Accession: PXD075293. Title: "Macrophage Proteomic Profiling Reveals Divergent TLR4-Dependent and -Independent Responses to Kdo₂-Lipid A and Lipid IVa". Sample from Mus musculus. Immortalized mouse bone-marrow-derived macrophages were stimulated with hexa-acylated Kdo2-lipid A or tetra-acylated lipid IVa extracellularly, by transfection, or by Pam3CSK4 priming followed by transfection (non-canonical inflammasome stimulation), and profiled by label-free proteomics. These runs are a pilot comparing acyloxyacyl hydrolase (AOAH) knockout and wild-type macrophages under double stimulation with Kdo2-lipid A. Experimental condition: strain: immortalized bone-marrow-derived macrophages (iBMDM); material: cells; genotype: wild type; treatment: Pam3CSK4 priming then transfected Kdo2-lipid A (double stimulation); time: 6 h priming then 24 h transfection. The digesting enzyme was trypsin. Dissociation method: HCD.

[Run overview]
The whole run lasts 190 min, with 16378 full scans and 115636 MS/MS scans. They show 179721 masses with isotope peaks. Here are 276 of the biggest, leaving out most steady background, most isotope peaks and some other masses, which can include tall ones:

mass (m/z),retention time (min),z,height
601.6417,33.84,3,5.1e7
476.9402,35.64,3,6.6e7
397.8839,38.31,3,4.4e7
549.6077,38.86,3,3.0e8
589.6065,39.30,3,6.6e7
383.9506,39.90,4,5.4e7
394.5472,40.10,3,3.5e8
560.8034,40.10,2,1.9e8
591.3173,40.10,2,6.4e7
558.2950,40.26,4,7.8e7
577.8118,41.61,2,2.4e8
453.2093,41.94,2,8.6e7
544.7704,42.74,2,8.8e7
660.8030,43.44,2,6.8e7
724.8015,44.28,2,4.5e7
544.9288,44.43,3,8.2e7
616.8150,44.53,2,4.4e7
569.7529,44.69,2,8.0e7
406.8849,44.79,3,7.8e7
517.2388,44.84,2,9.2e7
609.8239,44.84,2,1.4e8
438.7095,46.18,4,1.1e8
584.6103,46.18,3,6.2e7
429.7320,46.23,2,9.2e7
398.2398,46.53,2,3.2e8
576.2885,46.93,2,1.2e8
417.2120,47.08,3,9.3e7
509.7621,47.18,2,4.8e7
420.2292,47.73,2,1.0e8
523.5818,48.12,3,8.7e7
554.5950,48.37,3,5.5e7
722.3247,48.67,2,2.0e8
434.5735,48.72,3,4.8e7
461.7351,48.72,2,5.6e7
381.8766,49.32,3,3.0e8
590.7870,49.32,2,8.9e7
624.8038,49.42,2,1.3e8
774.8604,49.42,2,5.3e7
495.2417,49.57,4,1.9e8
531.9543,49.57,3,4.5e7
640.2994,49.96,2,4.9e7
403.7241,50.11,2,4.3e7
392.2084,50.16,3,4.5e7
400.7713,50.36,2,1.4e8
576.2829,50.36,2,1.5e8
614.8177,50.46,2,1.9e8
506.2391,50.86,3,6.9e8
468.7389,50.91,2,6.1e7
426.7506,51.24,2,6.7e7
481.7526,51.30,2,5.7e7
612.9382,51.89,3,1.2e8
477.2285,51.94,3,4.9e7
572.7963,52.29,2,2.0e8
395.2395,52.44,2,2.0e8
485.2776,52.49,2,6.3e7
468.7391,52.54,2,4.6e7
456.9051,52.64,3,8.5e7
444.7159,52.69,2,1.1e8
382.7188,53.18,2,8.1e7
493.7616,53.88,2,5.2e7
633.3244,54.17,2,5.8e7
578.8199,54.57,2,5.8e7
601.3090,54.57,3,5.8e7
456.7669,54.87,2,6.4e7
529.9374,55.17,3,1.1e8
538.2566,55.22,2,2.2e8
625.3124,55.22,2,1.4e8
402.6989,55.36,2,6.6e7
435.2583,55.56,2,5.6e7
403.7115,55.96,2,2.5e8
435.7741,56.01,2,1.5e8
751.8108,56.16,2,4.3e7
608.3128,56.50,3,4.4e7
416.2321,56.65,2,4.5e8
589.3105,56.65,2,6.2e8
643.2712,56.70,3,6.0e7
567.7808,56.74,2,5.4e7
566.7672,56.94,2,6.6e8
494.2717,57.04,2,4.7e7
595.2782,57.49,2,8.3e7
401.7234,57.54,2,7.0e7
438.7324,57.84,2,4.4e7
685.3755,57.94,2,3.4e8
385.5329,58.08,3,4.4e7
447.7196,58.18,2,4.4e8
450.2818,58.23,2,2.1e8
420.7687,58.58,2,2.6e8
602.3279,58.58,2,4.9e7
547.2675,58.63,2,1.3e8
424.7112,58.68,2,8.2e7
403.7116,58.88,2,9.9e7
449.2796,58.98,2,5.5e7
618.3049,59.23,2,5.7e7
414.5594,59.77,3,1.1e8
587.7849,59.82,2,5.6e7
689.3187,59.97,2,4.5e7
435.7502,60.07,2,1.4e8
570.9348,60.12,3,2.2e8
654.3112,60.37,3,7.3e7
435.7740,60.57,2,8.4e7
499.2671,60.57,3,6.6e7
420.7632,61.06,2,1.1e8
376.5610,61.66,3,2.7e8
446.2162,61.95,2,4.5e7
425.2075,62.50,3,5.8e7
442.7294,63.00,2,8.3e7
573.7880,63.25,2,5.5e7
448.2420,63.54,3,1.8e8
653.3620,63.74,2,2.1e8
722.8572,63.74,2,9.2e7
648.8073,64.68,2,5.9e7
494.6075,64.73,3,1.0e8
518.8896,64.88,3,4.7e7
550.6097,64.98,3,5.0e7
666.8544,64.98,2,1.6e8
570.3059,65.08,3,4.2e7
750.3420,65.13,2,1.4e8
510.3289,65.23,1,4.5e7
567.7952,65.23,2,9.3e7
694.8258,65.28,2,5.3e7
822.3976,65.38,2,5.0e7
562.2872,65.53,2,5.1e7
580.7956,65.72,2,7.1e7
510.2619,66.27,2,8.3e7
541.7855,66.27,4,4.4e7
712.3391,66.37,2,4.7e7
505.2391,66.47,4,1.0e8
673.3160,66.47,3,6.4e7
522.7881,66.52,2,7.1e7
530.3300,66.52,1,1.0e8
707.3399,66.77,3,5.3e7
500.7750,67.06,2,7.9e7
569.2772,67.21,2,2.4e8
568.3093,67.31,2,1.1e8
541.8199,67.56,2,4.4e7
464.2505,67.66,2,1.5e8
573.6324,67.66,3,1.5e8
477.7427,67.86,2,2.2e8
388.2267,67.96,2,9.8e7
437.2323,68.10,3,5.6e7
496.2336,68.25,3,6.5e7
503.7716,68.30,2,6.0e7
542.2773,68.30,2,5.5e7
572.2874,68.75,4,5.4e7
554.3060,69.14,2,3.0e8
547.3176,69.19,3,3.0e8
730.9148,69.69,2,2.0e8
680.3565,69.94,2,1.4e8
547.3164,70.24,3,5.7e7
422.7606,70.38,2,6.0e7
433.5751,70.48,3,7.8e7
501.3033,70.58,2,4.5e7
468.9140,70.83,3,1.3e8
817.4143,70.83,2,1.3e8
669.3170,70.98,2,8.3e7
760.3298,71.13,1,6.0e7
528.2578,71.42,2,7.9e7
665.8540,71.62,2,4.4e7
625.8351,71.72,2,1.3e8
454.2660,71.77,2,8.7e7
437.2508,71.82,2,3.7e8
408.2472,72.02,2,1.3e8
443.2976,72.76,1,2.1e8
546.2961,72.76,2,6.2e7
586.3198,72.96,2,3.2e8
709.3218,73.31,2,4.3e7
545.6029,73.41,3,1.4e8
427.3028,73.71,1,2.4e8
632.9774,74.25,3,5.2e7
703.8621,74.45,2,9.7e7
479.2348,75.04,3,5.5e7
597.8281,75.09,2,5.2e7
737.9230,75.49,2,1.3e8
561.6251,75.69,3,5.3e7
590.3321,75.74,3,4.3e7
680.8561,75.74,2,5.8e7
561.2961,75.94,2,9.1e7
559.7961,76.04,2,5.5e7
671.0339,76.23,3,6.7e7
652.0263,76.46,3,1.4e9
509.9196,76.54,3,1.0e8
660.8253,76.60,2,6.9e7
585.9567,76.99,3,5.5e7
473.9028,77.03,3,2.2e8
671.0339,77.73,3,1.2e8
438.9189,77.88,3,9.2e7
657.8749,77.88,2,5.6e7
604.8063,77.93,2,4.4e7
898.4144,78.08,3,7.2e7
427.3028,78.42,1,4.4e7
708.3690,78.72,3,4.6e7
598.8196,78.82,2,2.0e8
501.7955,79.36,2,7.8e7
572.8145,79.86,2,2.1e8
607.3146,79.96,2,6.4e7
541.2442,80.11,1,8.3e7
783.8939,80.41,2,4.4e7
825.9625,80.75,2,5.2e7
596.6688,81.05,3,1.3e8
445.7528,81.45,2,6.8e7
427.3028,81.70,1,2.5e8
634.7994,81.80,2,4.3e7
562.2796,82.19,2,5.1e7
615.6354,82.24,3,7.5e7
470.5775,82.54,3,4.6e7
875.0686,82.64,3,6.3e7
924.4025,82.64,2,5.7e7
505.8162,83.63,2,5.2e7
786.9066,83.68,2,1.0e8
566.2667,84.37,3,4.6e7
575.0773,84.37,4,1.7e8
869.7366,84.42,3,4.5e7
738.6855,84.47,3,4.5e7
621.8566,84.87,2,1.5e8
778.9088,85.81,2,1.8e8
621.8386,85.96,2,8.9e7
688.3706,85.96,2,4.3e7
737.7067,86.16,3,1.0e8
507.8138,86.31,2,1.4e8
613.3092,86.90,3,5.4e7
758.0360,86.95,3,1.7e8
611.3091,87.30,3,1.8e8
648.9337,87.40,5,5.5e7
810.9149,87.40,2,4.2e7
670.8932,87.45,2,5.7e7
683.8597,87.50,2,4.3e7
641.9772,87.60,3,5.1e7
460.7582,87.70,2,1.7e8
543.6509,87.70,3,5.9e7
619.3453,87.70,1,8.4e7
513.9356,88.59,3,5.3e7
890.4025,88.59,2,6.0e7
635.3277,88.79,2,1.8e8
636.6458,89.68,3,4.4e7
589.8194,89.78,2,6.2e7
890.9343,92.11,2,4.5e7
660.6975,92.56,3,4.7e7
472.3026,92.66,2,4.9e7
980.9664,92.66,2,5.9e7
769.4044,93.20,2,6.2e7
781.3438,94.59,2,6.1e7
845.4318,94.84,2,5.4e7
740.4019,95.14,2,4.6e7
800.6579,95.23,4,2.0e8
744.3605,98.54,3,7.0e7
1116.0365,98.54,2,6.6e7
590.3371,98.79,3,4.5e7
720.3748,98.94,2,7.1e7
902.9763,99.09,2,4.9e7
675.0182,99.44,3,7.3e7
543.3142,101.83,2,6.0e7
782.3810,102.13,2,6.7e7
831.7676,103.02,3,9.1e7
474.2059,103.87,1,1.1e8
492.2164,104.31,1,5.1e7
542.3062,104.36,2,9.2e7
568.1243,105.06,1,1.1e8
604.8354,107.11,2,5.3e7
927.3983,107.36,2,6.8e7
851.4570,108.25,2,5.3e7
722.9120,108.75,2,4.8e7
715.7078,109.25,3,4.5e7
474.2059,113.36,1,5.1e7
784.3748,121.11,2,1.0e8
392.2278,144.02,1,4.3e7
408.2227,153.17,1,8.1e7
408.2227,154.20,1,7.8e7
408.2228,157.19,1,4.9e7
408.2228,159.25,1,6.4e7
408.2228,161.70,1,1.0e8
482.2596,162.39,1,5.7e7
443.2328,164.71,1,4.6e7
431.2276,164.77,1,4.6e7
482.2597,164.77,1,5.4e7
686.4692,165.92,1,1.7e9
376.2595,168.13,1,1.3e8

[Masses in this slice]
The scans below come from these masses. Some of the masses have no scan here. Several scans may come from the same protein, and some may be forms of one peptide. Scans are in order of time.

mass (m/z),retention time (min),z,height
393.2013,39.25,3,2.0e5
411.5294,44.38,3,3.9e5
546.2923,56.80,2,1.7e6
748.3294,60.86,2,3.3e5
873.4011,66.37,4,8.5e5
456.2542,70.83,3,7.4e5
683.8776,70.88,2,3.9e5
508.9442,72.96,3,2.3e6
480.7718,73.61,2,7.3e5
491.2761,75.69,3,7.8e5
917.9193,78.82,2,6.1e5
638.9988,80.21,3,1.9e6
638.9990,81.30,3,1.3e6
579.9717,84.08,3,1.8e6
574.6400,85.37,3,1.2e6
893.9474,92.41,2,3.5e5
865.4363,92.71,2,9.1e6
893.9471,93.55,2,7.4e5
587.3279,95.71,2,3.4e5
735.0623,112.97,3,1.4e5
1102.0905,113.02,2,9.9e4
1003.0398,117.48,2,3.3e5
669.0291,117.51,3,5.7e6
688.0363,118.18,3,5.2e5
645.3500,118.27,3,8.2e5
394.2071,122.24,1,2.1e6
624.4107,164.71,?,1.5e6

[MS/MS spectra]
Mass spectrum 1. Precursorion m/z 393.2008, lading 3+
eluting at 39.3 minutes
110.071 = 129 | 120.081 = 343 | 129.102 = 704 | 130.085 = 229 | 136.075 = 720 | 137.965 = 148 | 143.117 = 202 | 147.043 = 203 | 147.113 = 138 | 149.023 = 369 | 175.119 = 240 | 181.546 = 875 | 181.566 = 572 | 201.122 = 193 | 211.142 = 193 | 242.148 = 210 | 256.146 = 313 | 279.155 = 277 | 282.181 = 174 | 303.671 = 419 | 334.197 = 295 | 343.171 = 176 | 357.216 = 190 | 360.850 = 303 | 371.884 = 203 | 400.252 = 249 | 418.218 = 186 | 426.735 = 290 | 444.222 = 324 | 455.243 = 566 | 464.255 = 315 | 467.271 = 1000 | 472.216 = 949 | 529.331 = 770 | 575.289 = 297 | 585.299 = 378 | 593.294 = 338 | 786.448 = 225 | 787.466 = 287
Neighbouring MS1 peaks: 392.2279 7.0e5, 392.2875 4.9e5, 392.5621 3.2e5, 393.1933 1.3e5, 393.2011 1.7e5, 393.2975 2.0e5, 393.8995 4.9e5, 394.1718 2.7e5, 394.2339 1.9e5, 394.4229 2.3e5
Candidates, best first:
1. ARDEIEGM[Oxidation]IK (near certain)
Protein: Protein mono-ADP-ribosyltransferase PARP14 (Parp14, Q2EMV9)
Assigned peaks: y1-H2O = 129.102, y1-NH3 = 130.085, y1 = 147.113, b3 = 343.171, y7(2+) = 418.218, a4 = 444.222, y4 = 464.255, b4 = 472.216, y5-H2O = 575.289, b5 = 585.299, y5 = 593.294

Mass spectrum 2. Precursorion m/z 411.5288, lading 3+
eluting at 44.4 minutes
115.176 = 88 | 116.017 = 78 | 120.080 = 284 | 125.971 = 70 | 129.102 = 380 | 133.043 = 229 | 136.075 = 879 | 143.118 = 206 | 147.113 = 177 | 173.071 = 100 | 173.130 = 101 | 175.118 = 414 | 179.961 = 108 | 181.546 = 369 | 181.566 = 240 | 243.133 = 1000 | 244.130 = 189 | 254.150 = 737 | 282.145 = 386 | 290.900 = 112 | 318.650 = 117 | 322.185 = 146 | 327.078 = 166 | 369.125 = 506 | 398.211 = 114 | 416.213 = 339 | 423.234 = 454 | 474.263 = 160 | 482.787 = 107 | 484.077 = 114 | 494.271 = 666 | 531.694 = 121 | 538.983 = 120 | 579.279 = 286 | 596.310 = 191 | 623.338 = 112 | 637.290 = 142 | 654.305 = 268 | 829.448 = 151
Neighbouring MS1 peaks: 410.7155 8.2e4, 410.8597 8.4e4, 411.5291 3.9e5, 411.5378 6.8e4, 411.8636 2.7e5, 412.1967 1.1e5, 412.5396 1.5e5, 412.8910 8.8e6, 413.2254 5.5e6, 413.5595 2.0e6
Candidates, best first:
1. KDTAYC[Carbamidomethyl]ATFR (near certain)
Protein: U3 small nucleolar RNA-associated protein 15 homolog (Utp15, Q8C7V3)
Assigned peaks: Imm-F = 120.080, Imm-C(cam) = 133.043, Imm-Y = 136.075, y1 = 175.118, b2 = 244.130, y5-H2O(2+) = 318.650, y2 = 322.185, b4 = 416.213, y3 = 423.234, y4 = 494.271, b5 = 579.279, y5 = 654.305

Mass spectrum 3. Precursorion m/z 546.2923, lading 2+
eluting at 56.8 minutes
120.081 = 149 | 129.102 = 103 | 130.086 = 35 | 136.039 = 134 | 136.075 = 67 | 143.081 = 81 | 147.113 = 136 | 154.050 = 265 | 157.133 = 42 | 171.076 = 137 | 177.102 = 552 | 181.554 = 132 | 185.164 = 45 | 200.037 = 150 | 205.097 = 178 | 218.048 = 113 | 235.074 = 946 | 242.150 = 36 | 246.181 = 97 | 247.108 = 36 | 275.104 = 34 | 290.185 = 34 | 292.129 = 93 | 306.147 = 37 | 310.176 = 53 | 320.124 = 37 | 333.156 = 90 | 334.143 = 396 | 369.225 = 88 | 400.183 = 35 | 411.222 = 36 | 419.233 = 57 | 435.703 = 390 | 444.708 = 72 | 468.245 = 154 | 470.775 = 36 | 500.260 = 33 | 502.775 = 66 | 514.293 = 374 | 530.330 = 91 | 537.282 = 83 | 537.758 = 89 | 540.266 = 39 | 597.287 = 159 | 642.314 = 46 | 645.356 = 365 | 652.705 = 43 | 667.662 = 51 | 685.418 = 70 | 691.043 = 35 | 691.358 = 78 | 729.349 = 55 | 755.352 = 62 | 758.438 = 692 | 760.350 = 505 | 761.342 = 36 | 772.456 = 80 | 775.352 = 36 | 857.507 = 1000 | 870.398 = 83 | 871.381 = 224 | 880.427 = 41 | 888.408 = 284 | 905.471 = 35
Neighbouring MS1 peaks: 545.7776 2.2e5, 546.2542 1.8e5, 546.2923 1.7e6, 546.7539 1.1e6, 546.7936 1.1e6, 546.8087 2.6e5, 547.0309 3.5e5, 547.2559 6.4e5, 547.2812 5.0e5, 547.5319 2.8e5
Candidates, best first:
1. SM[Oxidation]VIDNGIVK (near certain)
Protein: Peroxiredoxin-5, mitochondrial (Prdx5, P99029)
Assigned peaks: y1-H2O = 129.102, y1-NH3 = 130.086, y1 = 147.113, b2-CH4SO = 171.076, b2 = 235.074, y2 = 246.181, int(M[Oxidation]V) = 247.108, a3 = 306.147, b3 = 334.143, int(IDNG) = 400.183, y9-CH4SO(2+) = 470.775, y9(2+) = 502.775, p-CH4SO(2+) = 514.293, y5 = 530.330, p-H2O(2+) = 537.282, y6 = 645.356, y7 = 758.438, y8 = 857.507

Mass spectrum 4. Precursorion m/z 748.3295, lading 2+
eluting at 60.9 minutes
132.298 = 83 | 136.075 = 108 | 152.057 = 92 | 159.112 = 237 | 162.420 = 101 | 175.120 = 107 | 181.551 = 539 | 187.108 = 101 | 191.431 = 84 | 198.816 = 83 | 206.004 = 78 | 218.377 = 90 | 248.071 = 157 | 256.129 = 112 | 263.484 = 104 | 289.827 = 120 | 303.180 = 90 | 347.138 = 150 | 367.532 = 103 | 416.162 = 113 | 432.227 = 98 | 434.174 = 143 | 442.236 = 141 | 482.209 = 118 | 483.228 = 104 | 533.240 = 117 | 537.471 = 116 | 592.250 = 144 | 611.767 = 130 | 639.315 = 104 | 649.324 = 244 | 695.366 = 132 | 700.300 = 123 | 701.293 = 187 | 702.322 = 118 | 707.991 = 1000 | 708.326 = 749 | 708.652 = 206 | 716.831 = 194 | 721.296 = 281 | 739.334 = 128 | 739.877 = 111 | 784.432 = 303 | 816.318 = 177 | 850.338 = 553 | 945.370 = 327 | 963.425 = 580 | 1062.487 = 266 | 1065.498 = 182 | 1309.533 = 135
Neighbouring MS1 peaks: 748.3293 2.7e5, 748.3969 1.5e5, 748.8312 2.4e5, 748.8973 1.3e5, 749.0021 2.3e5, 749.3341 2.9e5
Candidates, best first:
1. SVSC[Carbamidomethyl]VLEEC[Carbamidomethyl]EQR (near certain)
Protein: Protein mono-ADP-ribosyltransferase PARP14 (Parp14, Q2EMV9)
Assigned peaks: a2 = 159.112, y1 = 175.120, b2 = 187.108, b3-H2O = 256.129, y2 = 303.180, int(VSC[Carbamidomethyl]) = 347.138, b4-H2O = 416.162, y3 = 432.227, b4 = 434.174, y7(2+) = 482.209, b5 = 533.240, y4 = 592.250, y9(2+) = 611.767, y5 = 721.296, p-H2O(2+) = 739.334, y6 = 850.338, y7 = 963.425, y8 = 1062.487, y10 = 1309.533

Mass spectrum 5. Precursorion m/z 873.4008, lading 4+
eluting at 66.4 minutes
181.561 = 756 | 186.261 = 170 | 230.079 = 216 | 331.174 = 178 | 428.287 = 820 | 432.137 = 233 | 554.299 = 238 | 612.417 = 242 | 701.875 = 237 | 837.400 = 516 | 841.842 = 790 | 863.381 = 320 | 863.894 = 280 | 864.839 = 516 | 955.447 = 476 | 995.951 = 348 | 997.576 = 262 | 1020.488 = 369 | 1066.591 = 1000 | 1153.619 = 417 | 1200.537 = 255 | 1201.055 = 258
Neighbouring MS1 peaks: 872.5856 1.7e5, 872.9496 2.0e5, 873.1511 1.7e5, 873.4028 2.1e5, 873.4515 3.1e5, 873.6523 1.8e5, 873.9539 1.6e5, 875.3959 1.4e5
Candidates, best first:
1. NDSDPVPEHVPAELPEEKTESPTQPSDTDKNS as its M+1 isotope (toss-up)
Protein: U3 small nucleolar RNA-associated protein 15 homolog (Utp15, Q8C7V3), if the peptide is right
Assigned peaks: b2 = 230.079, b4 = 432.137, y8 = 863.381, b16(2+) = 863.894, y22(2+) = 1200.537

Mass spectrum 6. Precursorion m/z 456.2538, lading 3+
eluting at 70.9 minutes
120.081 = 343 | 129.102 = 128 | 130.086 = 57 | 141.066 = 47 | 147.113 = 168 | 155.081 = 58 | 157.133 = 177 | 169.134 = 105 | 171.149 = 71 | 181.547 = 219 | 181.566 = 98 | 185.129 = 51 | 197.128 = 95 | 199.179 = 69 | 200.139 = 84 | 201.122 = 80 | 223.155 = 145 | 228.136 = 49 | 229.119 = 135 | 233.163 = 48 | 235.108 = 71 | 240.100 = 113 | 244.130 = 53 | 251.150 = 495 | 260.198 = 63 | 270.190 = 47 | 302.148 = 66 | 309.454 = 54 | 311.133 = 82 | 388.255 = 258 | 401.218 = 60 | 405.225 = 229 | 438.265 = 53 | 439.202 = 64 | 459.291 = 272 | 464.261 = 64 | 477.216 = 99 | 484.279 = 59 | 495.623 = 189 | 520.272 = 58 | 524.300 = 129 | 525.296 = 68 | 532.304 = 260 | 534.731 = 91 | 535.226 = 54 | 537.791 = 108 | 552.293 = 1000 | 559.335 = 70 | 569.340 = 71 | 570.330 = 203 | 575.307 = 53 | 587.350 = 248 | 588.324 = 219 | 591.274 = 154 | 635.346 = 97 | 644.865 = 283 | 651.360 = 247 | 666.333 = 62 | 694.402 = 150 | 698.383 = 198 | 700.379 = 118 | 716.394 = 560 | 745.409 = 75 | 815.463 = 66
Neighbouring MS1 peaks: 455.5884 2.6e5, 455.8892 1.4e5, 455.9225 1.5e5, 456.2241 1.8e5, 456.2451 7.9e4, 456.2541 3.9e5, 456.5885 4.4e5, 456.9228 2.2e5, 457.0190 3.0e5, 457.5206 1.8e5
Candidates, best first:
1. HLPGFVEQAGALK (near certain)
Protein: Peroxiredoxin-5, mitochondrial (Prdx5, P99029)
Assigned peaks: Imm-F = 120.081, y1-H2O = 129.102, y1-NH3 = 130.086, y1 = 147.113, int(PG) = 155.081, int(AL-CO) = 157.133, int(AL) = 185.129, int(VE-CO) = 201.122, a2 = 223.155, int(VE) = 229.119, b2 = 251.150, y2 = 260.198, int(PGF) = 302.148, y4 = 388.255, int(PGFV) = 401.218, b4 = 405.225, y5 = 459.291, a5 = 524.300, b5 = 552.293, y6-NH3 = 570.330, y6 = 587.350, b6 = 651.360, y7-H2O = 698.383, y7 = 716.394, y8 = 815.463

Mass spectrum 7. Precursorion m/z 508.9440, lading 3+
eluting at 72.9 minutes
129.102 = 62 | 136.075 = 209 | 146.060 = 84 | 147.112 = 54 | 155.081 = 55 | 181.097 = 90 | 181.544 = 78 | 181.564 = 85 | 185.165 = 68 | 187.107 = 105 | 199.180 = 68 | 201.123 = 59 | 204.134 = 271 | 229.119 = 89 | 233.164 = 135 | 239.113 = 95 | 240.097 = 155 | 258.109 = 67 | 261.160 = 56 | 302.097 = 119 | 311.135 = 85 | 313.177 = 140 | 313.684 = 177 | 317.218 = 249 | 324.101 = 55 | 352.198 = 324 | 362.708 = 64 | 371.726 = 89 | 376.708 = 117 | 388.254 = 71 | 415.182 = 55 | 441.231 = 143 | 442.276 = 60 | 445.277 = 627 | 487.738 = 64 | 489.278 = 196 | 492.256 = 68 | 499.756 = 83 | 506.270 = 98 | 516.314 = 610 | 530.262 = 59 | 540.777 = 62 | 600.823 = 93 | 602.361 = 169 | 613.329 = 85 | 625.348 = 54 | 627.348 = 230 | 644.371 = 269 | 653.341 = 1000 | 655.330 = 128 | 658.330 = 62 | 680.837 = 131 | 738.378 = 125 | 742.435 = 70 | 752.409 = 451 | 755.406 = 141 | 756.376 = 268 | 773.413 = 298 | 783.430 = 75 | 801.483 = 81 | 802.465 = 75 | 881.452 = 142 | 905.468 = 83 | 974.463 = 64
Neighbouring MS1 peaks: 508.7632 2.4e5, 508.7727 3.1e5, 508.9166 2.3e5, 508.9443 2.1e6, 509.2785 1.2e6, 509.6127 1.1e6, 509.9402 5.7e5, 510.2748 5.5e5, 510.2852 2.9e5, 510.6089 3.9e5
Candidates, best first: not identified

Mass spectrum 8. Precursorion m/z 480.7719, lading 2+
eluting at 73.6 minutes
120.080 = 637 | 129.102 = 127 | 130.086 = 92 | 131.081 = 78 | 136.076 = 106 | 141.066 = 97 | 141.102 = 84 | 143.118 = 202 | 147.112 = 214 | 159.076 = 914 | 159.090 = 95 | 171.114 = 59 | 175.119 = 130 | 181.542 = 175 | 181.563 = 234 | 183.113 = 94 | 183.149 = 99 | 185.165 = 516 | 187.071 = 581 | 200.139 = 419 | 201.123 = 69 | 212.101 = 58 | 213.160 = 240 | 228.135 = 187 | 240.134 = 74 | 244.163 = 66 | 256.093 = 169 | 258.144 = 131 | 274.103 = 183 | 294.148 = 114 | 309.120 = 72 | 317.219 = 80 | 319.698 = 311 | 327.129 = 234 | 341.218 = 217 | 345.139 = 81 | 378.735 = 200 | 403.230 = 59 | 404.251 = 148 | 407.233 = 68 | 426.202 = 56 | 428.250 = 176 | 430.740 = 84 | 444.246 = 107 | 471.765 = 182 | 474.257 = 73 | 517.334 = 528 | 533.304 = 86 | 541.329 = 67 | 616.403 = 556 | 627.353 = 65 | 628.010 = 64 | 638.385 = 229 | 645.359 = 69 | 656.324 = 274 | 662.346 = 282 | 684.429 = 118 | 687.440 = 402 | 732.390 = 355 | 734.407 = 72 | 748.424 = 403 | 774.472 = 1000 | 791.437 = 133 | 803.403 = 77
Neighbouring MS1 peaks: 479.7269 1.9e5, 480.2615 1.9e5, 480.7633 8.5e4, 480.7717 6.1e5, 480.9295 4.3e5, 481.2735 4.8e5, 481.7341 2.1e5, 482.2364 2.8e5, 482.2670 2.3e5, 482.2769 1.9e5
Candidates, best first:
1. DASAVLSGIK (near certain)
Protein: Protein mono-ADP-ribosyltransferase PARP14 (Parp14, Q2EMV9)
Assigned peaks: y1-H2O = 129.102, y1-NH3 = 130.086, int(AV-CO) = 143.118, y1 = 147.112, a2 = 159.076, int(AV) = 171.114, int(LS-H2O) = 183.113, int(VL-CO) = 185.165, b2 = 187.071, int(LS) = 201.123, int(VL) = 213.160, int(SAV-H2O) = 240.134, b3-H2O = 256.093, int(SAV) = 258.144, b3 = 274.103, y3 = 317.219, b4-H2O = 327.129, b4 = 345.139, y8-H2O(2+) = 378.735, y4 = 404.251, b5-H2O = 426.202, p-H2O(2+) = 471.765, y5 = 517.334, y6 = 616.403, y7 = 687.440, y8 = 774.472

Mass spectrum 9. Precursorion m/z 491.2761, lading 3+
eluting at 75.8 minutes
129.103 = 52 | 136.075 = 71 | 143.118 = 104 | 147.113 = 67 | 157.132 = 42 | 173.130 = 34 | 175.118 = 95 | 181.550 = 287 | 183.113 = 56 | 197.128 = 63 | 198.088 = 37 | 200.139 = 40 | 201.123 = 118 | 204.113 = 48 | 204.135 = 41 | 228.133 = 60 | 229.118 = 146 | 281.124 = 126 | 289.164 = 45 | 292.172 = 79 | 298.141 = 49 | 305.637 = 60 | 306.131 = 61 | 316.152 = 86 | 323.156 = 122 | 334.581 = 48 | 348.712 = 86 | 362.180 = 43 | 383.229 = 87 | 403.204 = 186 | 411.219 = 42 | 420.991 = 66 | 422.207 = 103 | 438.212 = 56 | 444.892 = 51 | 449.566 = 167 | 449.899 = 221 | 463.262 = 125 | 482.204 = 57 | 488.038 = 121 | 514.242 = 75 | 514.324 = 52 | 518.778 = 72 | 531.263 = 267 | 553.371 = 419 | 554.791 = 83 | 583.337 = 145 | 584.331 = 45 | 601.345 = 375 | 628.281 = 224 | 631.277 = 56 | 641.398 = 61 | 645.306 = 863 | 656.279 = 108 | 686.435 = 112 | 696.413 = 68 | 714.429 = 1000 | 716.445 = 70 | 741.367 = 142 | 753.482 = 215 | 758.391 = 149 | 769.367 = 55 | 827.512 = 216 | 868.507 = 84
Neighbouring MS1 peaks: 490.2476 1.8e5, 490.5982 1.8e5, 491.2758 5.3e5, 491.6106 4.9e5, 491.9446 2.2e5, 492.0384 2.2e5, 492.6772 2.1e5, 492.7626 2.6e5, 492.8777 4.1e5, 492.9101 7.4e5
Candidates, best first:
1. RPLFSLLNQNNR (near certain)
Protein: 26S proteasome non-ATPase regulatory subunit 5 (Psmd5, Q8BJY1)
Assigned peaks: int(SL-CO) = 173.130, y1 = 175.118, int(SL-H2O) = 183.113, int(LN-CO) = 200.139, int(SL) = 201.123, int(LN) = 228.133, y2 = 289.164, b5-H2O(2+) = 292.172, y5(2+) = 323.156, b6-H2O(2+) = 348.712, y3 = 403.204, y4 = 531.263, b5-H2O = 583.337, b5 = 601.345, y5-NH3 = 628.281, y5 = 645.306, a6 = 686.435, b6-H2O = 696.413, b6 = 714.429, y6-NH3 = 741.367, y6 = 758.391, b7 = 827.512

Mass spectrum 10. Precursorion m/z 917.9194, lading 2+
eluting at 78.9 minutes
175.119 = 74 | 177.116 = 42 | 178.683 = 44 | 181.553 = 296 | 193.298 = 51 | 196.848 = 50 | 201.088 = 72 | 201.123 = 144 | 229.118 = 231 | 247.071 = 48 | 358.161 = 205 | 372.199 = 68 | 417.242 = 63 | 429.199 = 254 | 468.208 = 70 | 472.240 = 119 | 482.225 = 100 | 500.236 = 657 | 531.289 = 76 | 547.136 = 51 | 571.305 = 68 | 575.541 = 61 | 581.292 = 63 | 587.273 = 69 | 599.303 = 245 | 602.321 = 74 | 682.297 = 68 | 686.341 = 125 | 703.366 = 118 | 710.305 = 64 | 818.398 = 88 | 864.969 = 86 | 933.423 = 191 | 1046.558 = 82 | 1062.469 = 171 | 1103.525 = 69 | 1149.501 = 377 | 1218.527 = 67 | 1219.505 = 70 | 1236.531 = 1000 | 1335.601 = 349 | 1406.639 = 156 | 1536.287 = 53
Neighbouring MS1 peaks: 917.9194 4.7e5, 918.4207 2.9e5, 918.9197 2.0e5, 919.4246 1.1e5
Candidates, best first:
1. DLEAAVSSEDDTANLER (near certain)
Protein: Immunity-related GTPase family M protein 3 (Igtp, Q9DCE9)
Assigned peaks: y1 = 175.119, int(EA) = 201.088, a2 = 201.123, b2 = 229.118, b3 = 358.161, y3 = 417.242, b4 = 429.199, a5 = 472.240, b5-H2O = 482.225, b5 = 500.236, y4 = 531.289, a6 = 571.305, b6-H2O = 581.292, b6 = 599.303, y5 = 602.321, b7 = 686.341, y6 = 703.366, y7 = 818.398, y8 = 933.423, y9 = 1062.469, y10 = 1149.501, y11-H2O = 1218.527, y11-NH3 = 1219.505, y11 = 1236.531, y12 = 1335.601, y13 = 1406.639

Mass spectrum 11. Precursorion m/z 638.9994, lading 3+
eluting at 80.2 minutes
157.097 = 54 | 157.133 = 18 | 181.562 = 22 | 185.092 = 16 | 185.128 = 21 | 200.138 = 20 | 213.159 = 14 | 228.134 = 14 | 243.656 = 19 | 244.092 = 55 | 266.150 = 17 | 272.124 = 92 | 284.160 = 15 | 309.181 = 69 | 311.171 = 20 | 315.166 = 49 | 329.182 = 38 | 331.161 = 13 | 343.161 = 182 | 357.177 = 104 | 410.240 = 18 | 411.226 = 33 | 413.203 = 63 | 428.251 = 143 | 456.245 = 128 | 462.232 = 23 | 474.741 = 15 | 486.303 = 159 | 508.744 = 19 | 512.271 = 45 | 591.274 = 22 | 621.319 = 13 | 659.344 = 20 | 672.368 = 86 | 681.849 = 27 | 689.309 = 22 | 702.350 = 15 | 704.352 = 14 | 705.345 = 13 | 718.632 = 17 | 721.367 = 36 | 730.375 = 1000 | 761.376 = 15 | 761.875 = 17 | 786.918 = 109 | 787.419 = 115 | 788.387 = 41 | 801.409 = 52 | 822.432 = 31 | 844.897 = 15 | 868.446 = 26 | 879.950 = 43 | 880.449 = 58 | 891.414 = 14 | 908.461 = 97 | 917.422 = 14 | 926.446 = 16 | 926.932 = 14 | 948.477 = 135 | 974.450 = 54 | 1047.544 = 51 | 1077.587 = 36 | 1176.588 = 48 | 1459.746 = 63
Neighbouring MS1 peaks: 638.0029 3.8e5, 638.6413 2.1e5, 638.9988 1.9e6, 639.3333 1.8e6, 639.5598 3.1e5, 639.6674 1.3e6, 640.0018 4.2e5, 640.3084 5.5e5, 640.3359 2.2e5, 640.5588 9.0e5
Candidates, best first:
1. VGDAIPSVEVFEGEPGK[Carbamidomethyl]K (likely)
2. VGDAIPSVEVFEGEPGKK[Carbamidomethyl] (long shot)
Protein: Peroxiredoxin-5, mitochondrial (Prdx5, P99029), if the peptide is right
Assigned peaks for the leading candidate: b2 = 157.097, int(AI-CO) = 157.133, int(PS) = 185.092, int(AI) = 185.128, y4(2+) = 243.656, int(GDA) = 244.092, int(PSV-H2O) = 266.150, b3 = 272.124, int(PSV) = 284.160, a4 = 315.166, b4 = 343.161, int(GDAI) = 357.177, int(PSVE) = 413.203, a5 = 428.251, b5 = 456.245, y8(2+) = 474.741, y4 = 486.303, int(PSVEV) = 512.271, int(PSVEVF) = 659.344, y6 = 672.368, y12(2+) = 681.849, y13-H2O(2+) = 721.367, y13(2+) = 730.375, y14(2+) = 786.918, y14(2+) M+1 = 787.419, y7 = 801.409, y15(2+) = 822.432, b9 = 868.446, y16(2+) = 879.950, y16(2+) M+1 = 880.449, y17(2+) = 908.461, y8 = 948.477, y9 = 1047.544, y10 = 1176.588, y13 = 1459.746

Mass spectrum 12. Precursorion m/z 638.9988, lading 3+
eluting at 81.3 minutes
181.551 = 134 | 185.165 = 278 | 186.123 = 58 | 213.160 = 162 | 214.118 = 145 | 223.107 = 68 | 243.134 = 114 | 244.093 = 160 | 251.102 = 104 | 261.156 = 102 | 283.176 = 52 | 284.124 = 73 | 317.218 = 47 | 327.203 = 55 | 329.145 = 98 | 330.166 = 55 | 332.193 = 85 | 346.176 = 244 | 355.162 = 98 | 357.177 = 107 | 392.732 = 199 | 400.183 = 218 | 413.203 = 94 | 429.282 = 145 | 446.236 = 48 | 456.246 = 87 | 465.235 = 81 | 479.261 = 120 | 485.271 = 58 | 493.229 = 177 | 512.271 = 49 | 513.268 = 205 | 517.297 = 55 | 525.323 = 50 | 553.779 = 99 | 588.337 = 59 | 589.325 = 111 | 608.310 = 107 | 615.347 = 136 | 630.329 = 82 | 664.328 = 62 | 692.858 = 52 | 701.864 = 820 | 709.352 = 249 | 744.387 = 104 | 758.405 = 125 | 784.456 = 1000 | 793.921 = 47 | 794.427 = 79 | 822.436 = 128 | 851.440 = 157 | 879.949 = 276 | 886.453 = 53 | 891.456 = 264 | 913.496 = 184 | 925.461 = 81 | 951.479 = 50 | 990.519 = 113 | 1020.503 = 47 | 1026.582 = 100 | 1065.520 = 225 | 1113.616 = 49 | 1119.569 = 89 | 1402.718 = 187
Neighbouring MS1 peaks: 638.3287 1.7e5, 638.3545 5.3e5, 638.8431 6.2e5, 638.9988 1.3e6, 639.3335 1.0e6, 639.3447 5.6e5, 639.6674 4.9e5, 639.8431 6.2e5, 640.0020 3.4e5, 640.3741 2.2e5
Candidates, best first:
1. [Carbamidomethyl]-VGDAIPSVEVFEGEPGKK (very likely)
Protein: Peroxiredoxin-5, mitochondrial (Prdx5, P99029)
Assigned peaks: a2 = 186.123, b2 = 214.118, int(GDA) = 244.093, int(PGK) = 283.176, int(GEP) = 284.124, b3 = 329.145, int(GDAI) = 357.177, b4 = 400.183, int(PSVE) = 413.203, y4 = 429.282, y8(2+) = 446.236, a5 = 485.271, int(PSVEV) = 512.271, b5 = 513.268, y6 = 615.347, y13-H2O(2+) = 692.858, y13(2+) = 701.864, y7 = 744.387, y14(2+) = 758.405, y15(2+) = 793.921, y15(2+) M+1 = 794.427, y16(2+) = 851.440, y17(2+) = 879.949, y8 = 891.456, b9 = 925.461, y9 = 990.519, y10 = 1119.569, y13 = 1402.718

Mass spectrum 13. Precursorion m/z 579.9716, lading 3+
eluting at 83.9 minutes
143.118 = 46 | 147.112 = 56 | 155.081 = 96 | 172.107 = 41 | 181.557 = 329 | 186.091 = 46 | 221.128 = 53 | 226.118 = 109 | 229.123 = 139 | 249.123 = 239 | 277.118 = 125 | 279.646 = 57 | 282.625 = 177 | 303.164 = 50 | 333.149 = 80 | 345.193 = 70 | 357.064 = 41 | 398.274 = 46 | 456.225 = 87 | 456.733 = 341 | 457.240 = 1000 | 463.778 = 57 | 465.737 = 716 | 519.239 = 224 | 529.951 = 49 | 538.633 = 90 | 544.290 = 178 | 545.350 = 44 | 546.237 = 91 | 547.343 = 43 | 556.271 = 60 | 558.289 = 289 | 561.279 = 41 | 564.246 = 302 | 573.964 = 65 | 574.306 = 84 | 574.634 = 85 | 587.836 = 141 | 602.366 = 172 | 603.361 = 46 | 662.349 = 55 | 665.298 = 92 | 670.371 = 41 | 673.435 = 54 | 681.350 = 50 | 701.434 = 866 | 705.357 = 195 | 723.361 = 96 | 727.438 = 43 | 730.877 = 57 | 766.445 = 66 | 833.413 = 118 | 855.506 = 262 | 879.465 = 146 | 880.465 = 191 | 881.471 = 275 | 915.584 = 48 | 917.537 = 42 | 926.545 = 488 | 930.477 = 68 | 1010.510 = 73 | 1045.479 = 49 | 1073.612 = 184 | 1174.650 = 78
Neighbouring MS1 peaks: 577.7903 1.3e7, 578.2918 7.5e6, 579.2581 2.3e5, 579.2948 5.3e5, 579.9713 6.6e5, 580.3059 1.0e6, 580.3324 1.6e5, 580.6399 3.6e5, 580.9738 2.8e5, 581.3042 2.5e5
Candidates, best first:
1. KGVLFGVPGAFTP[Oxidation]GC[Carbamidomethyl]SK (toss-up)
Protein: Peroxiredoxin-5, mitochondrial (Prdx5, P99029), if the peptide is right
Assigned peaks: y1 = 147.112, int(PGA) = 226.118, y5(2+) = 282.625, y6(2+) = 333.149, b4 = 398.274, b10(2+) = 463.778, y10(2+) = 519.239, b5 = 545.350, y5-H2O = 546.237, y5 = 564.246, p-H2O(3+) = 573.964, p-NH3(3+) = 574.306, b12(2+) = 587.836, b6 = 602.366, y6 = 665.298, a7 = 673.435, b7 = 701.434, b9 = 855.506, b10 = 926.545, b11 = 1073.612, b12 = 1174.650

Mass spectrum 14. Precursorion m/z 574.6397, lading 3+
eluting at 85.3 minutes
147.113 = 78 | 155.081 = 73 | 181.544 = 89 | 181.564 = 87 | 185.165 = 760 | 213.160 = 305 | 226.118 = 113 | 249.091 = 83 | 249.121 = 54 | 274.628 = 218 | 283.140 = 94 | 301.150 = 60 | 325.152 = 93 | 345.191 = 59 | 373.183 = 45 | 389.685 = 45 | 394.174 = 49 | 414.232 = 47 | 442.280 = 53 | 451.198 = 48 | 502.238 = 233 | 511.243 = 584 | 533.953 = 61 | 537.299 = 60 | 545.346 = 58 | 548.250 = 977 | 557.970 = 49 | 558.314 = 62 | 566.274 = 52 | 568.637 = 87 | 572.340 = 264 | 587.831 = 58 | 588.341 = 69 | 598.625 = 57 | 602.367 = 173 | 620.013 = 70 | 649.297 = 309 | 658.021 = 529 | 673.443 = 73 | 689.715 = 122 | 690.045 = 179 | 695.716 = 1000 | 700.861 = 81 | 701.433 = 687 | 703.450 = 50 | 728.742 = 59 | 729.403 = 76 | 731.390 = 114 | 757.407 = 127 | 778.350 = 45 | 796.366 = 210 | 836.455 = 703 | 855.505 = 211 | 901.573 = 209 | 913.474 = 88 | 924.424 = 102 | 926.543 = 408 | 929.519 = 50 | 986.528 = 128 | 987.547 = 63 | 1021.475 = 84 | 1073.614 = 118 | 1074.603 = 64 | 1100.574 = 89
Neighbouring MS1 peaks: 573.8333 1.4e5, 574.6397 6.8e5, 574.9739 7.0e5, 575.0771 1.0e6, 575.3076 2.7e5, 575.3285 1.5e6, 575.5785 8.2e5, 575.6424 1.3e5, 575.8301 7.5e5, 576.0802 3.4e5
Candidates, best first:
1. KGVLFGVPGAFTPGC[Carbamidomethyl]SK (near certain)
Protein: Peroxiredoxin-5, mitochondrial (Prdx5, P99029)
Assigned peaks: y1 = 147.113, int(PG) = 155.081, int(VL-CO) = 185.165, int(VL) = 213.160, int(PGA) = 226.118, int(FT) = 249.121, y5(2+) = 274.628, y6(2+) = 325.152, y7-H2O(2+) = 389.685, y3 = 394.174, y4 = 451.198, y10-H2O(2+) = 502.238, y10(2+) = 511.243, b5 = 545.346, y5 = 548.250, p-H2O(3+) = 568.637, b12(2+) = 587.831, b6 = 602.367, y6 = 649.297, a7 = 673.443, b7 = 701.433, y7-H2O = 778.350, y7 = 796.366, b9 = 855.505, y9 = 924.424, b10 = 926.543, y10 = 1021.475, b11 = 1073.614

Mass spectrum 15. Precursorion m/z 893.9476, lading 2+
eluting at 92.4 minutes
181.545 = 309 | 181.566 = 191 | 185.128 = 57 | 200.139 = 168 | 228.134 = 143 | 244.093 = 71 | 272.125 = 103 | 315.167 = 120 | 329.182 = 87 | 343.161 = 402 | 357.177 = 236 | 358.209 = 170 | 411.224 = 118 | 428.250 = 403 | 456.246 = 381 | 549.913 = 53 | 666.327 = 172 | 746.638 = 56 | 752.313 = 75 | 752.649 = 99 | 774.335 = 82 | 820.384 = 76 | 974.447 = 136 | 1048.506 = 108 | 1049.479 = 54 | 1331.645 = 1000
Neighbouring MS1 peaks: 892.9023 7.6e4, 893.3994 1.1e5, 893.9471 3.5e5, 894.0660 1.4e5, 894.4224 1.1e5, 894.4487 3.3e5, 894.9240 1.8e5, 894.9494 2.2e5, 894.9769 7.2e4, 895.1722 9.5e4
Candidates, best first:
1. VGDAIPSVEVFEGEPGK[Carbamidomethyl] (long shot)
Protein: Peroxiredoxin-5, mitochondrial (Prdx5, P99029), if the peptide is right
Assigned peaks: int(AI) = 185.128, int(GDA) = 244.093, b3 = 272.125, a4 = 315.167, b4 = 343.161, int(GDAI) = 357.177, y3 = 358.209, a5 = 428.250, b5 = 456.246, y12(2+) = 666.327, y7 = 820.384, y12 = 1331.645

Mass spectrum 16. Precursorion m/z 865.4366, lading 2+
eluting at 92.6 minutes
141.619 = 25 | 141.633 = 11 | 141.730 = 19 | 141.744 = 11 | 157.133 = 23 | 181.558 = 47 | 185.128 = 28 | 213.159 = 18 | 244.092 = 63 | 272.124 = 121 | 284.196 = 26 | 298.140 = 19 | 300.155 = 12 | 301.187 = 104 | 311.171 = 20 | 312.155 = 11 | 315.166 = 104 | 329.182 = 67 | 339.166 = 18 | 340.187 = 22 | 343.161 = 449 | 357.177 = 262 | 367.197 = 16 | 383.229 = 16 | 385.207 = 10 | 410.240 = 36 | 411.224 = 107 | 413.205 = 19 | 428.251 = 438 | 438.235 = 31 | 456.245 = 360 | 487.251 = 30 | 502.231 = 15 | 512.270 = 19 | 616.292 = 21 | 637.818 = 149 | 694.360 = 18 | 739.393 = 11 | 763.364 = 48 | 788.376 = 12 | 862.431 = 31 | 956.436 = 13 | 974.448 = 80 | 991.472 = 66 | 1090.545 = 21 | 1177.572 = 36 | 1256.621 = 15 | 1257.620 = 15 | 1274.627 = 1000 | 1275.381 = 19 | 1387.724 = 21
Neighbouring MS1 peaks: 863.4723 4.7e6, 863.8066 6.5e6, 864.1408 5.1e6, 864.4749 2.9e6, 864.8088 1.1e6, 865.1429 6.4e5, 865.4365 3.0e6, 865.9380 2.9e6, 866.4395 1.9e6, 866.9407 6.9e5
Candidates, best first:
1. VGDAIPSVEVFEGEPGK (near certain)
Protein: Peroxiredoxin-5, mitochondrial (Prdx5, P99029)
Assigned peaks: int(AI-CO) = 157.133, int(AI) = 185.128, int(GDA) = 244.092, b3 = 272.124, int(DAI) = 300.155, y3 = 301.187, a4 = 315.166, b4 = 343.161, int(GDAI) = 357.177, y4-NH3 = 413.205, a5 = 428.251, b5-H2O = 438.235, b5 = 456.245, y5 = 487.251, int(PSVEV) = 512.270, y6 = 616.292, y12(2+) = 637.818, y13(2+) = 694.360, b8 = 739.393, y7 = 763.364, y8 = 862.431, y9-NH3 = 974.448, y9 = 991.472, y10 = 1090.545, y11 = 1177.572, y12-H2O = 1256.621, y12-H2O M+1 = 1257.620, y12 = 1274.627

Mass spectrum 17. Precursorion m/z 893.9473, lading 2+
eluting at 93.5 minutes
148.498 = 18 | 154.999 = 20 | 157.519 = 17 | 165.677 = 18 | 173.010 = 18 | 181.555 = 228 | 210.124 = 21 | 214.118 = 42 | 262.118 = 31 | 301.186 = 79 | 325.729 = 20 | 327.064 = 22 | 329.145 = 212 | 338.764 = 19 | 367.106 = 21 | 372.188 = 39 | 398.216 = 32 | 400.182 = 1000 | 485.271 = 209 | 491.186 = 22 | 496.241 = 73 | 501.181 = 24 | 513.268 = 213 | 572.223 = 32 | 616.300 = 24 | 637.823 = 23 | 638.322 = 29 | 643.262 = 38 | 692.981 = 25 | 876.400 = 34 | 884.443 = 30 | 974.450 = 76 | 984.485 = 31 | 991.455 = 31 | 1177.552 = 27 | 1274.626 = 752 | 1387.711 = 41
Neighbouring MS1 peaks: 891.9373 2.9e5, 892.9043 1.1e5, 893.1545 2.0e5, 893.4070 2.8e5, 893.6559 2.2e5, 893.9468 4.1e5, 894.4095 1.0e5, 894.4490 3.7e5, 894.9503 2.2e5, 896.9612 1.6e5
Against scan 16, this peptide measures about 57.02 Da heavier. Shared peaks include that scan's y3, y6, y12 and y12(2+). Shifted by that mass: that scan's b3 to 329.145, b4 to 400.182, b5 to 513.268.
Candidates, best first:
1. [Carbamidomethyl]-VGDAIPSVEVFEGEPGK (likely)
Protein: Peroxiredoxin-5, mitochondrial (Prdx5, P99029), if the peptide is right
Assigned peaks: b2 = 214.118, y3 = 301.186, b3 = 329.145, a4 = 372.188, b4 = 400.182, a5 = 485.271, y9(2+) = 496.241, b5 = 513.268, y6 = 616.300, y12(2+) = 637.823, y12(2+) M+1 = 638.322, y9-NH3 = 974.450, y12 = 1274.626, y13 = 1387.711

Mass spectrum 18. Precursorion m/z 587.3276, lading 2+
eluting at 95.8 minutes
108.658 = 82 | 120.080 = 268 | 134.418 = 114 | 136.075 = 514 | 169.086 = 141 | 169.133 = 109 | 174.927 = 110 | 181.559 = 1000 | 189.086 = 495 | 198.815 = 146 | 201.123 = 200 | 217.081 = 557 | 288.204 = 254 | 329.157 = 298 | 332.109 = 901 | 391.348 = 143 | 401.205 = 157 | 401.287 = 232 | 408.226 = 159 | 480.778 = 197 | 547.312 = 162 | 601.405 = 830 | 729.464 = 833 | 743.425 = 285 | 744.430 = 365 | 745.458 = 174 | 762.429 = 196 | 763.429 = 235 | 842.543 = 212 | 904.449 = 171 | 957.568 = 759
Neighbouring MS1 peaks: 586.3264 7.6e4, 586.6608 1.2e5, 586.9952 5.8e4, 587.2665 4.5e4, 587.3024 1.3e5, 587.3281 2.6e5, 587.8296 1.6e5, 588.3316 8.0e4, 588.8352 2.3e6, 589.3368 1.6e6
Candidates, best first:
1. SEDLQSLLLR (near certain)
Protein: Caspase-9 (Casp9, Q8C3Q9)
Assigned peaks: a2 = 189.086, int(SL) = 201.123, b2 = 217.081, y2 = 288.204, b3 = 332.109, y3 = 401.287, y5 = 601.405, y6 = 729.464, y7 = 842.543, y8 = 957.568

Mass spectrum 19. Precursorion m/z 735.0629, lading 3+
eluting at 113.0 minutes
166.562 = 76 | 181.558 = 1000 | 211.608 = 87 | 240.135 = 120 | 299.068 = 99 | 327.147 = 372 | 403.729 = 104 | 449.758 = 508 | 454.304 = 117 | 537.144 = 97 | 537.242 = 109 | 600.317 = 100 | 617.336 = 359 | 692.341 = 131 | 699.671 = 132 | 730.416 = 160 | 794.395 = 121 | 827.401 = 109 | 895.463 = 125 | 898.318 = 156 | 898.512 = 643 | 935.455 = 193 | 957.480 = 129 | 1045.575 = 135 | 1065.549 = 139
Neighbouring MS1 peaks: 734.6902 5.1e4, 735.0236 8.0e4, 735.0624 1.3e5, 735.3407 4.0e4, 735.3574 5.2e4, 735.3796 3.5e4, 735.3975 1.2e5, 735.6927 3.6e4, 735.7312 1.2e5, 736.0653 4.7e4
Candidates, best first:
1. TTENLSLQSIAFPAIGTGNLR (toss-up)
Protein: Protein mono-ADP-ribosyltransferase PARP14 (Parp14, Q2EMV9), if the peptide is right
Assigned peaks: y9(2+) = 449.758, y6 = 617.336, y7 = 730.416, y9 = 898.512, y10 = 1045.575

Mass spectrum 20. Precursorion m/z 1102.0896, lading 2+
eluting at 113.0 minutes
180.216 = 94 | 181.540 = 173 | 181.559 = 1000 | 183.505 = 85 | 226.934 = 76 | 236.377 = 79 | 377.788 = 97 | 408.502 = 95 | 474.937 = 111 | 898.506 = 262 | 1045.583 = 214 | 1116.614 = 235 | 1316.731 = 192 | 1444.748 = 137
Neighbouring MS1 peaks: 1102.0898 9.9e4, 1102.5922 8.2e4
Candidates, best first:
1. TTENLSLQSIAFPAIGTGNLR (toss-up)
Protein: Protein mono-ADP-ribosyltransferase PARP14 (Parp14, Q2EMV9), if the peptide is right
Assigned peaks: y9 = 898.506, y10 = 1045.583, y11 = 1116.614, y13 = 1316.731

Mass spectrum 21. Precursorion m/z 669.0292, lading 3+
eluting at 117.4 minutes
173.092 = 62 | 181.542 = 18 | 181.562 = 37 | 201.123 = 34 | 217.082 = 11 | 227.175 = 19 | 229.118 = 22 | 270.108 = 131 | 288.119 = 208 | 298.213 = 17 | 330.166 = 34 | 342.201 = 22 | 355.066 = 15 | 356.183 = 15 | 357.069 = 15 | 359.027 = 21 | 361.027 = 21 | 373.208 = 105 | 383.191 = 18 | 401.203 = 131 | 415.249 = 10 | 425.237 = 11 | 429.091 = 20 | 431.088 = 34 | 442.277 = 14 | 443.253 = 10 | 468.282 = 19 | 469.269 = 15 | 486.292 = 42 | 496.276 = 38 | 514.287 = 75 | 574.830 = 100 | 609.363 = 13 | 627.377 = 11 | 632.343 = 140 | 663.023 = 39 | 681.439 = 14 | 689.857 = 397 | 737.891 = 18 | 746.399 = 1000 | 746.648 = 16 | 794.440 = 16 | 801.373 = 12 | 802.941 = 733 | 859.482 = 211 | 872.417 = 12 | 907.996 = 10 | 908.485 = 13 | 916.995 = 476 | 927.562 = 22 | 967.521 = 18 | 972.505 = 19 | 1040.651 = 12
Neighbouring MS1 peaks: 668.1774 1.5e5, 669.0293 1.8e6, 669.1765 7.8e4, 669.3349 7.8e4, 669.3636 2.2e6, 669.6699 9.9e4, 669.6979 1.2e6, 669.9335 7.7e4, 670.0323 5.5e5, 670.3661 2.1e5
Candidates, best first:
1. ATDLLLDDSLVSLFGNRR (near certain)
Protein: Peroxiredoxin-5, mitochondrial (Prdx5, P99029)
Assigned peaks: b2 = 173.092, int(SL) = 201.123, int(TD) = 217.082, int(LL) = 227.175, int(DL) = 229.118, b3-H2O = 270.108, b3 = 288.119, int(TDL) = 330.166, int(DLL) = 342.201, y6-NH3(2+) = 373.208, b4-H2O = 383.191, b4 = 401.203, y7(2+) = 425.237, int(TDLL) = 443.253, a5 = 486.292, b5-H2O = 496.276, b5 = 514.287, y10(2+) = 574.830, b6-H2O = 609.363, b6 = 627.377, y11(2+) = 632.343, p-H2O(3+) = 663.023, y12(2+) = 689.857, y13-NH3(2+) = 737.891, y13(2+) = 746.399, y14(2+) = 802.941, y15(2+) = 859.482, y16-H2O(2+) = 907.996, y16-NH3(2+) = 908.485, y16(2+) = 916.995, y17(2+) = 967.521

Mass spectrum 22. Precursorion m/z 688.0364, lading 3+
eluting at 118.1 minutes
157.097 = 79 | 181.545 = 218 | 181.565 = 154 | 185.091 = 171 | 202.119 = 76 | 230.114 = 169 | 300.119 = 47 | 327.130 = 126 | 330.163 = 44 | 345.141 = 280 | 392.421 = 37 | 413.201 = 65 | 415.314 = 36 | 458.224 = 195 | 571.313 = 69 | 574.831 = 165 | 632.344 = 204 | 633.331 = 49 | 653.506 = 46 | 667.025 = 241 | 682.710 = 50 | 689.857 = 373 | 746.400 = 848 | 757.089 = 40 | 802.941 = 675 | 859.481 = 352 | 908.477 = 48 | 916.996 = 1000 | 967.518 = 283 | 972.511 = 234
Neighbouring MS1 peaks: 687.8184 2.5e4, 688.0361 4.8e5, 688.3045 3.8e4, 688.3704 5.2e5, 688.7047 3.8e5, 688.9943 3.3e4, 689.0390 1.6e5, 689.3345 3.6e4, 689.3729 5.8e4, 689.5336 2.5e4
Candidates, best first:
1. [Carbamidomethyl]-ATDLLLDDSLVSLFGNRR (long shot)
Protein: Peroxiredoxin-5, mitochondrial (Prdx5, P99029), if the peptide is right
Assigned peaks: a2 = 202.119, b2 = 230.114, b3-H2O = 327.130, int(TDL) = 330.163, b3 = 345.141, b4 = 458.224, b5 = 571.313, y10(2+) = 574.831, y11(2+) = 632.344, y12(2+) = 689.857, y13(2+) = 746.400, y14(2+) = 802.941, y15(2+) = 859.481, y16-NH3(2+) = 908.477, y16(2+) = 916.996, y17(2+) = 967.518

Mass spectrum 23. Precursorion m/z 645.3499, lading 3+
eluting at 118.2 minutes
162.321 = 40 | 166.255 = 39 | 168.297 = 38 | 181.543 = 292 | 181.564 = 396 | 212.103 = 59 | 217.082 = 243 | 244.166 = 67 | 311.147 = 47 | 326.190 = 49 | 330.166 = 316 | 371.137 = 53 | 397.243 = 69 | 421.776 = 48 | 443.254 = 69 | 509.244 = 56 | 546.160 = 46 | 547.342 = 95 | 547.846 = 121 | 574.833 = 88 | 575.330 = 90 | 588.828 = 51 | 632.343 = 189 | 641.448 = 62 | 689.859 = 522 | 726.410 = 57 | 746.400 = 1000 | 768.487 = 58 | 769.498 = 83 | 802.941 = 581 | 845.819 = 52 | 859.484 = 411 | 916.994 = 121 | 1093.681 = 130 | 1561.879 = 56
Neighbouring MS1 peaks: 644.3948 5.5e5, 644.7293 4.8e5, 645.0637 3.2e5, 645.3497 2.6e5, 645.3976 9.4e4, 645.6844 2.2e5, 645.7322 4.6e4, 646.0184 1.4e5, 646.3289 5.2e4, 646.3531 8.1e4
Compared with scan 21, the neutral mass is about 71.04 Da lighter. Shared peaks include scan 21's y10(2+), y11(2+), y12(2+), y13(2+), y14(2+), y15(2+) and y16(2+). Shifted by that mass: scan 21's b3 to 217.082 (b2 here), b4 to 330.166 (b3 here), b5 to 443.254 (b4 here).
Candidates, best first:
1. TDLLLDDSLVSLFGNRR (very likely)
Protein: Peroxiredoxin-5, mitochondrial (Prdx5, P99029)
Assigned peaks: b2 = 217.082, b3 = 330.166, b4 = 443.254, y10(2+) = 574.833, y10(2+) M+1 = 575.330, y11(2+) = 632.343, y12(2+) = 689.859, y13(2+) = 746.400, y14(2+) = 802.941, y15(2+) = 859.484, y16(2+) = 916.994

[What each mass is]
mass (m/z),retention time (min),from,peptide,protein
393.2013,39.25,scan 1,ARDEIEGM[Oxidation]IK,Parp14
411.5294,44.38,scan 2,KDTAYC[Carbamidomethyl]ATFR,Utp15
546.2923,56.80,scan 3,SM[Oxidation]VIDNGIVK,Prdx5
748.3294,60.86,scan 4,SVSC[Carbamidomethyl]VLEEC[Carbamidomethyl]EQR,Parp14
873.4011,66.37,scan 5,NDSDPVPEHVPAELPEEKTESPTQPSDTDKNS as its M+1 isotope (uncertain),"Utp15, if the peptide is right"
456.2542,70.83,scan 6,HLPGFVEQAGALK,Prdx5
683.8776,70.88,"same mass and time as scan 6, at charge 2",HLPGFVEQAGALK,Prdx5
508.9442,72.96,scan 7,unknown,-
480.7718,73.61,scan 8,DASAVLSGIK,Parp14
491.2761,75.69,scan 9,RPLFSLLNQNNR,Psmd5
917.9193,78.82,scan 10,DLEAAVSSEDDTANLER,Igtp
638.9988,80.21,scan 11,VGDAIPSVEVFEGEPGK[Carbamidomethyl]K (uncertain),"Prdx5, if the peptide is right"
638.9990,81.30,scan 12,[Carbamidomethyl]-VGDAIPSVEVFEGEPGKK,Prdx5
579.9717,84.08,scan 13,KGVLFGVPGAFTP[Oxidation]GC[Carbamidomethyl]SK (only a guess),"Prdx5, if the peptide is right"
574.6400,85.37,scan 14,KGVLFGVPGAFTPGC[Carbamidomethyl]SK,Prdx5
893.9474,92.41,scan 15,VGDAIPSVEVFEGEPGK[Carbamidomethyl] (only a guess),"Prdx5, if the peptide is right"
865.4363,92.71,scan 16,VGDAIPSVEVFEGEPGK,Prdx5
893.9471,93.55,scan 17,[Carbamidomethyl]-VGDAIPSVEVFEGEPGK (uncertain),"Prdx5, if the peptide is right"
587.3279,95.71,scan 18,SEDLQSLLLR,Casp9
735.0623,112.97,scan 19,TTENLSLQSIAFPAIGTGNLR (uncertain),"Parp14, if the peptide is right"
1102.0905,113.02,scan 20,TTENLSLQSIAFPAIGTGNLR (uncertain),"Parp14, if the peptide is right"
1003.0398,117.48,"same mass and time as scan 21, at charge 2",ATDLLLDDSLVSLFGNRR,Prdx5
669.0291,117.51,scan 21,ATDLLLDDSLVSLFGNRR,Prdx5
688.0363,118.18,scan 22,[Carbamidomethyl]-ATDLLLDDSLVSLFGNRR (only a guess),"Prdx5, if the peptide is right"
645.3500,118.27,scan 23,TDLLLDDSLVSLFGNRR,Prdx5
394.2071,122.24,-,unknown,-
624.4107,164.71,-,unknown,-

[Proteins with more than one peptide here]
- Scans 1, 4 and 8: 3 peptides of Protein mono-ADP-ribosyltransferase PARP14 (Parp14, Q2EMV9). These scans cover residues 384-393, 1321-1332 and 1523-1532 of its 1817 residues. Scans 19 and 20 may belong here too.
- Scans 3, 6, 12, 14, 16, 21 and 23: 7 peptides of Peroxiredoxin-5, mitochondrial (Prdx5, P99029). These scans cover residues 54-71, 82-98, 100-112, 156-173 and 178-187 of its 210 residues. Scans 11, 13, 15, 17 and 22 may belong here too.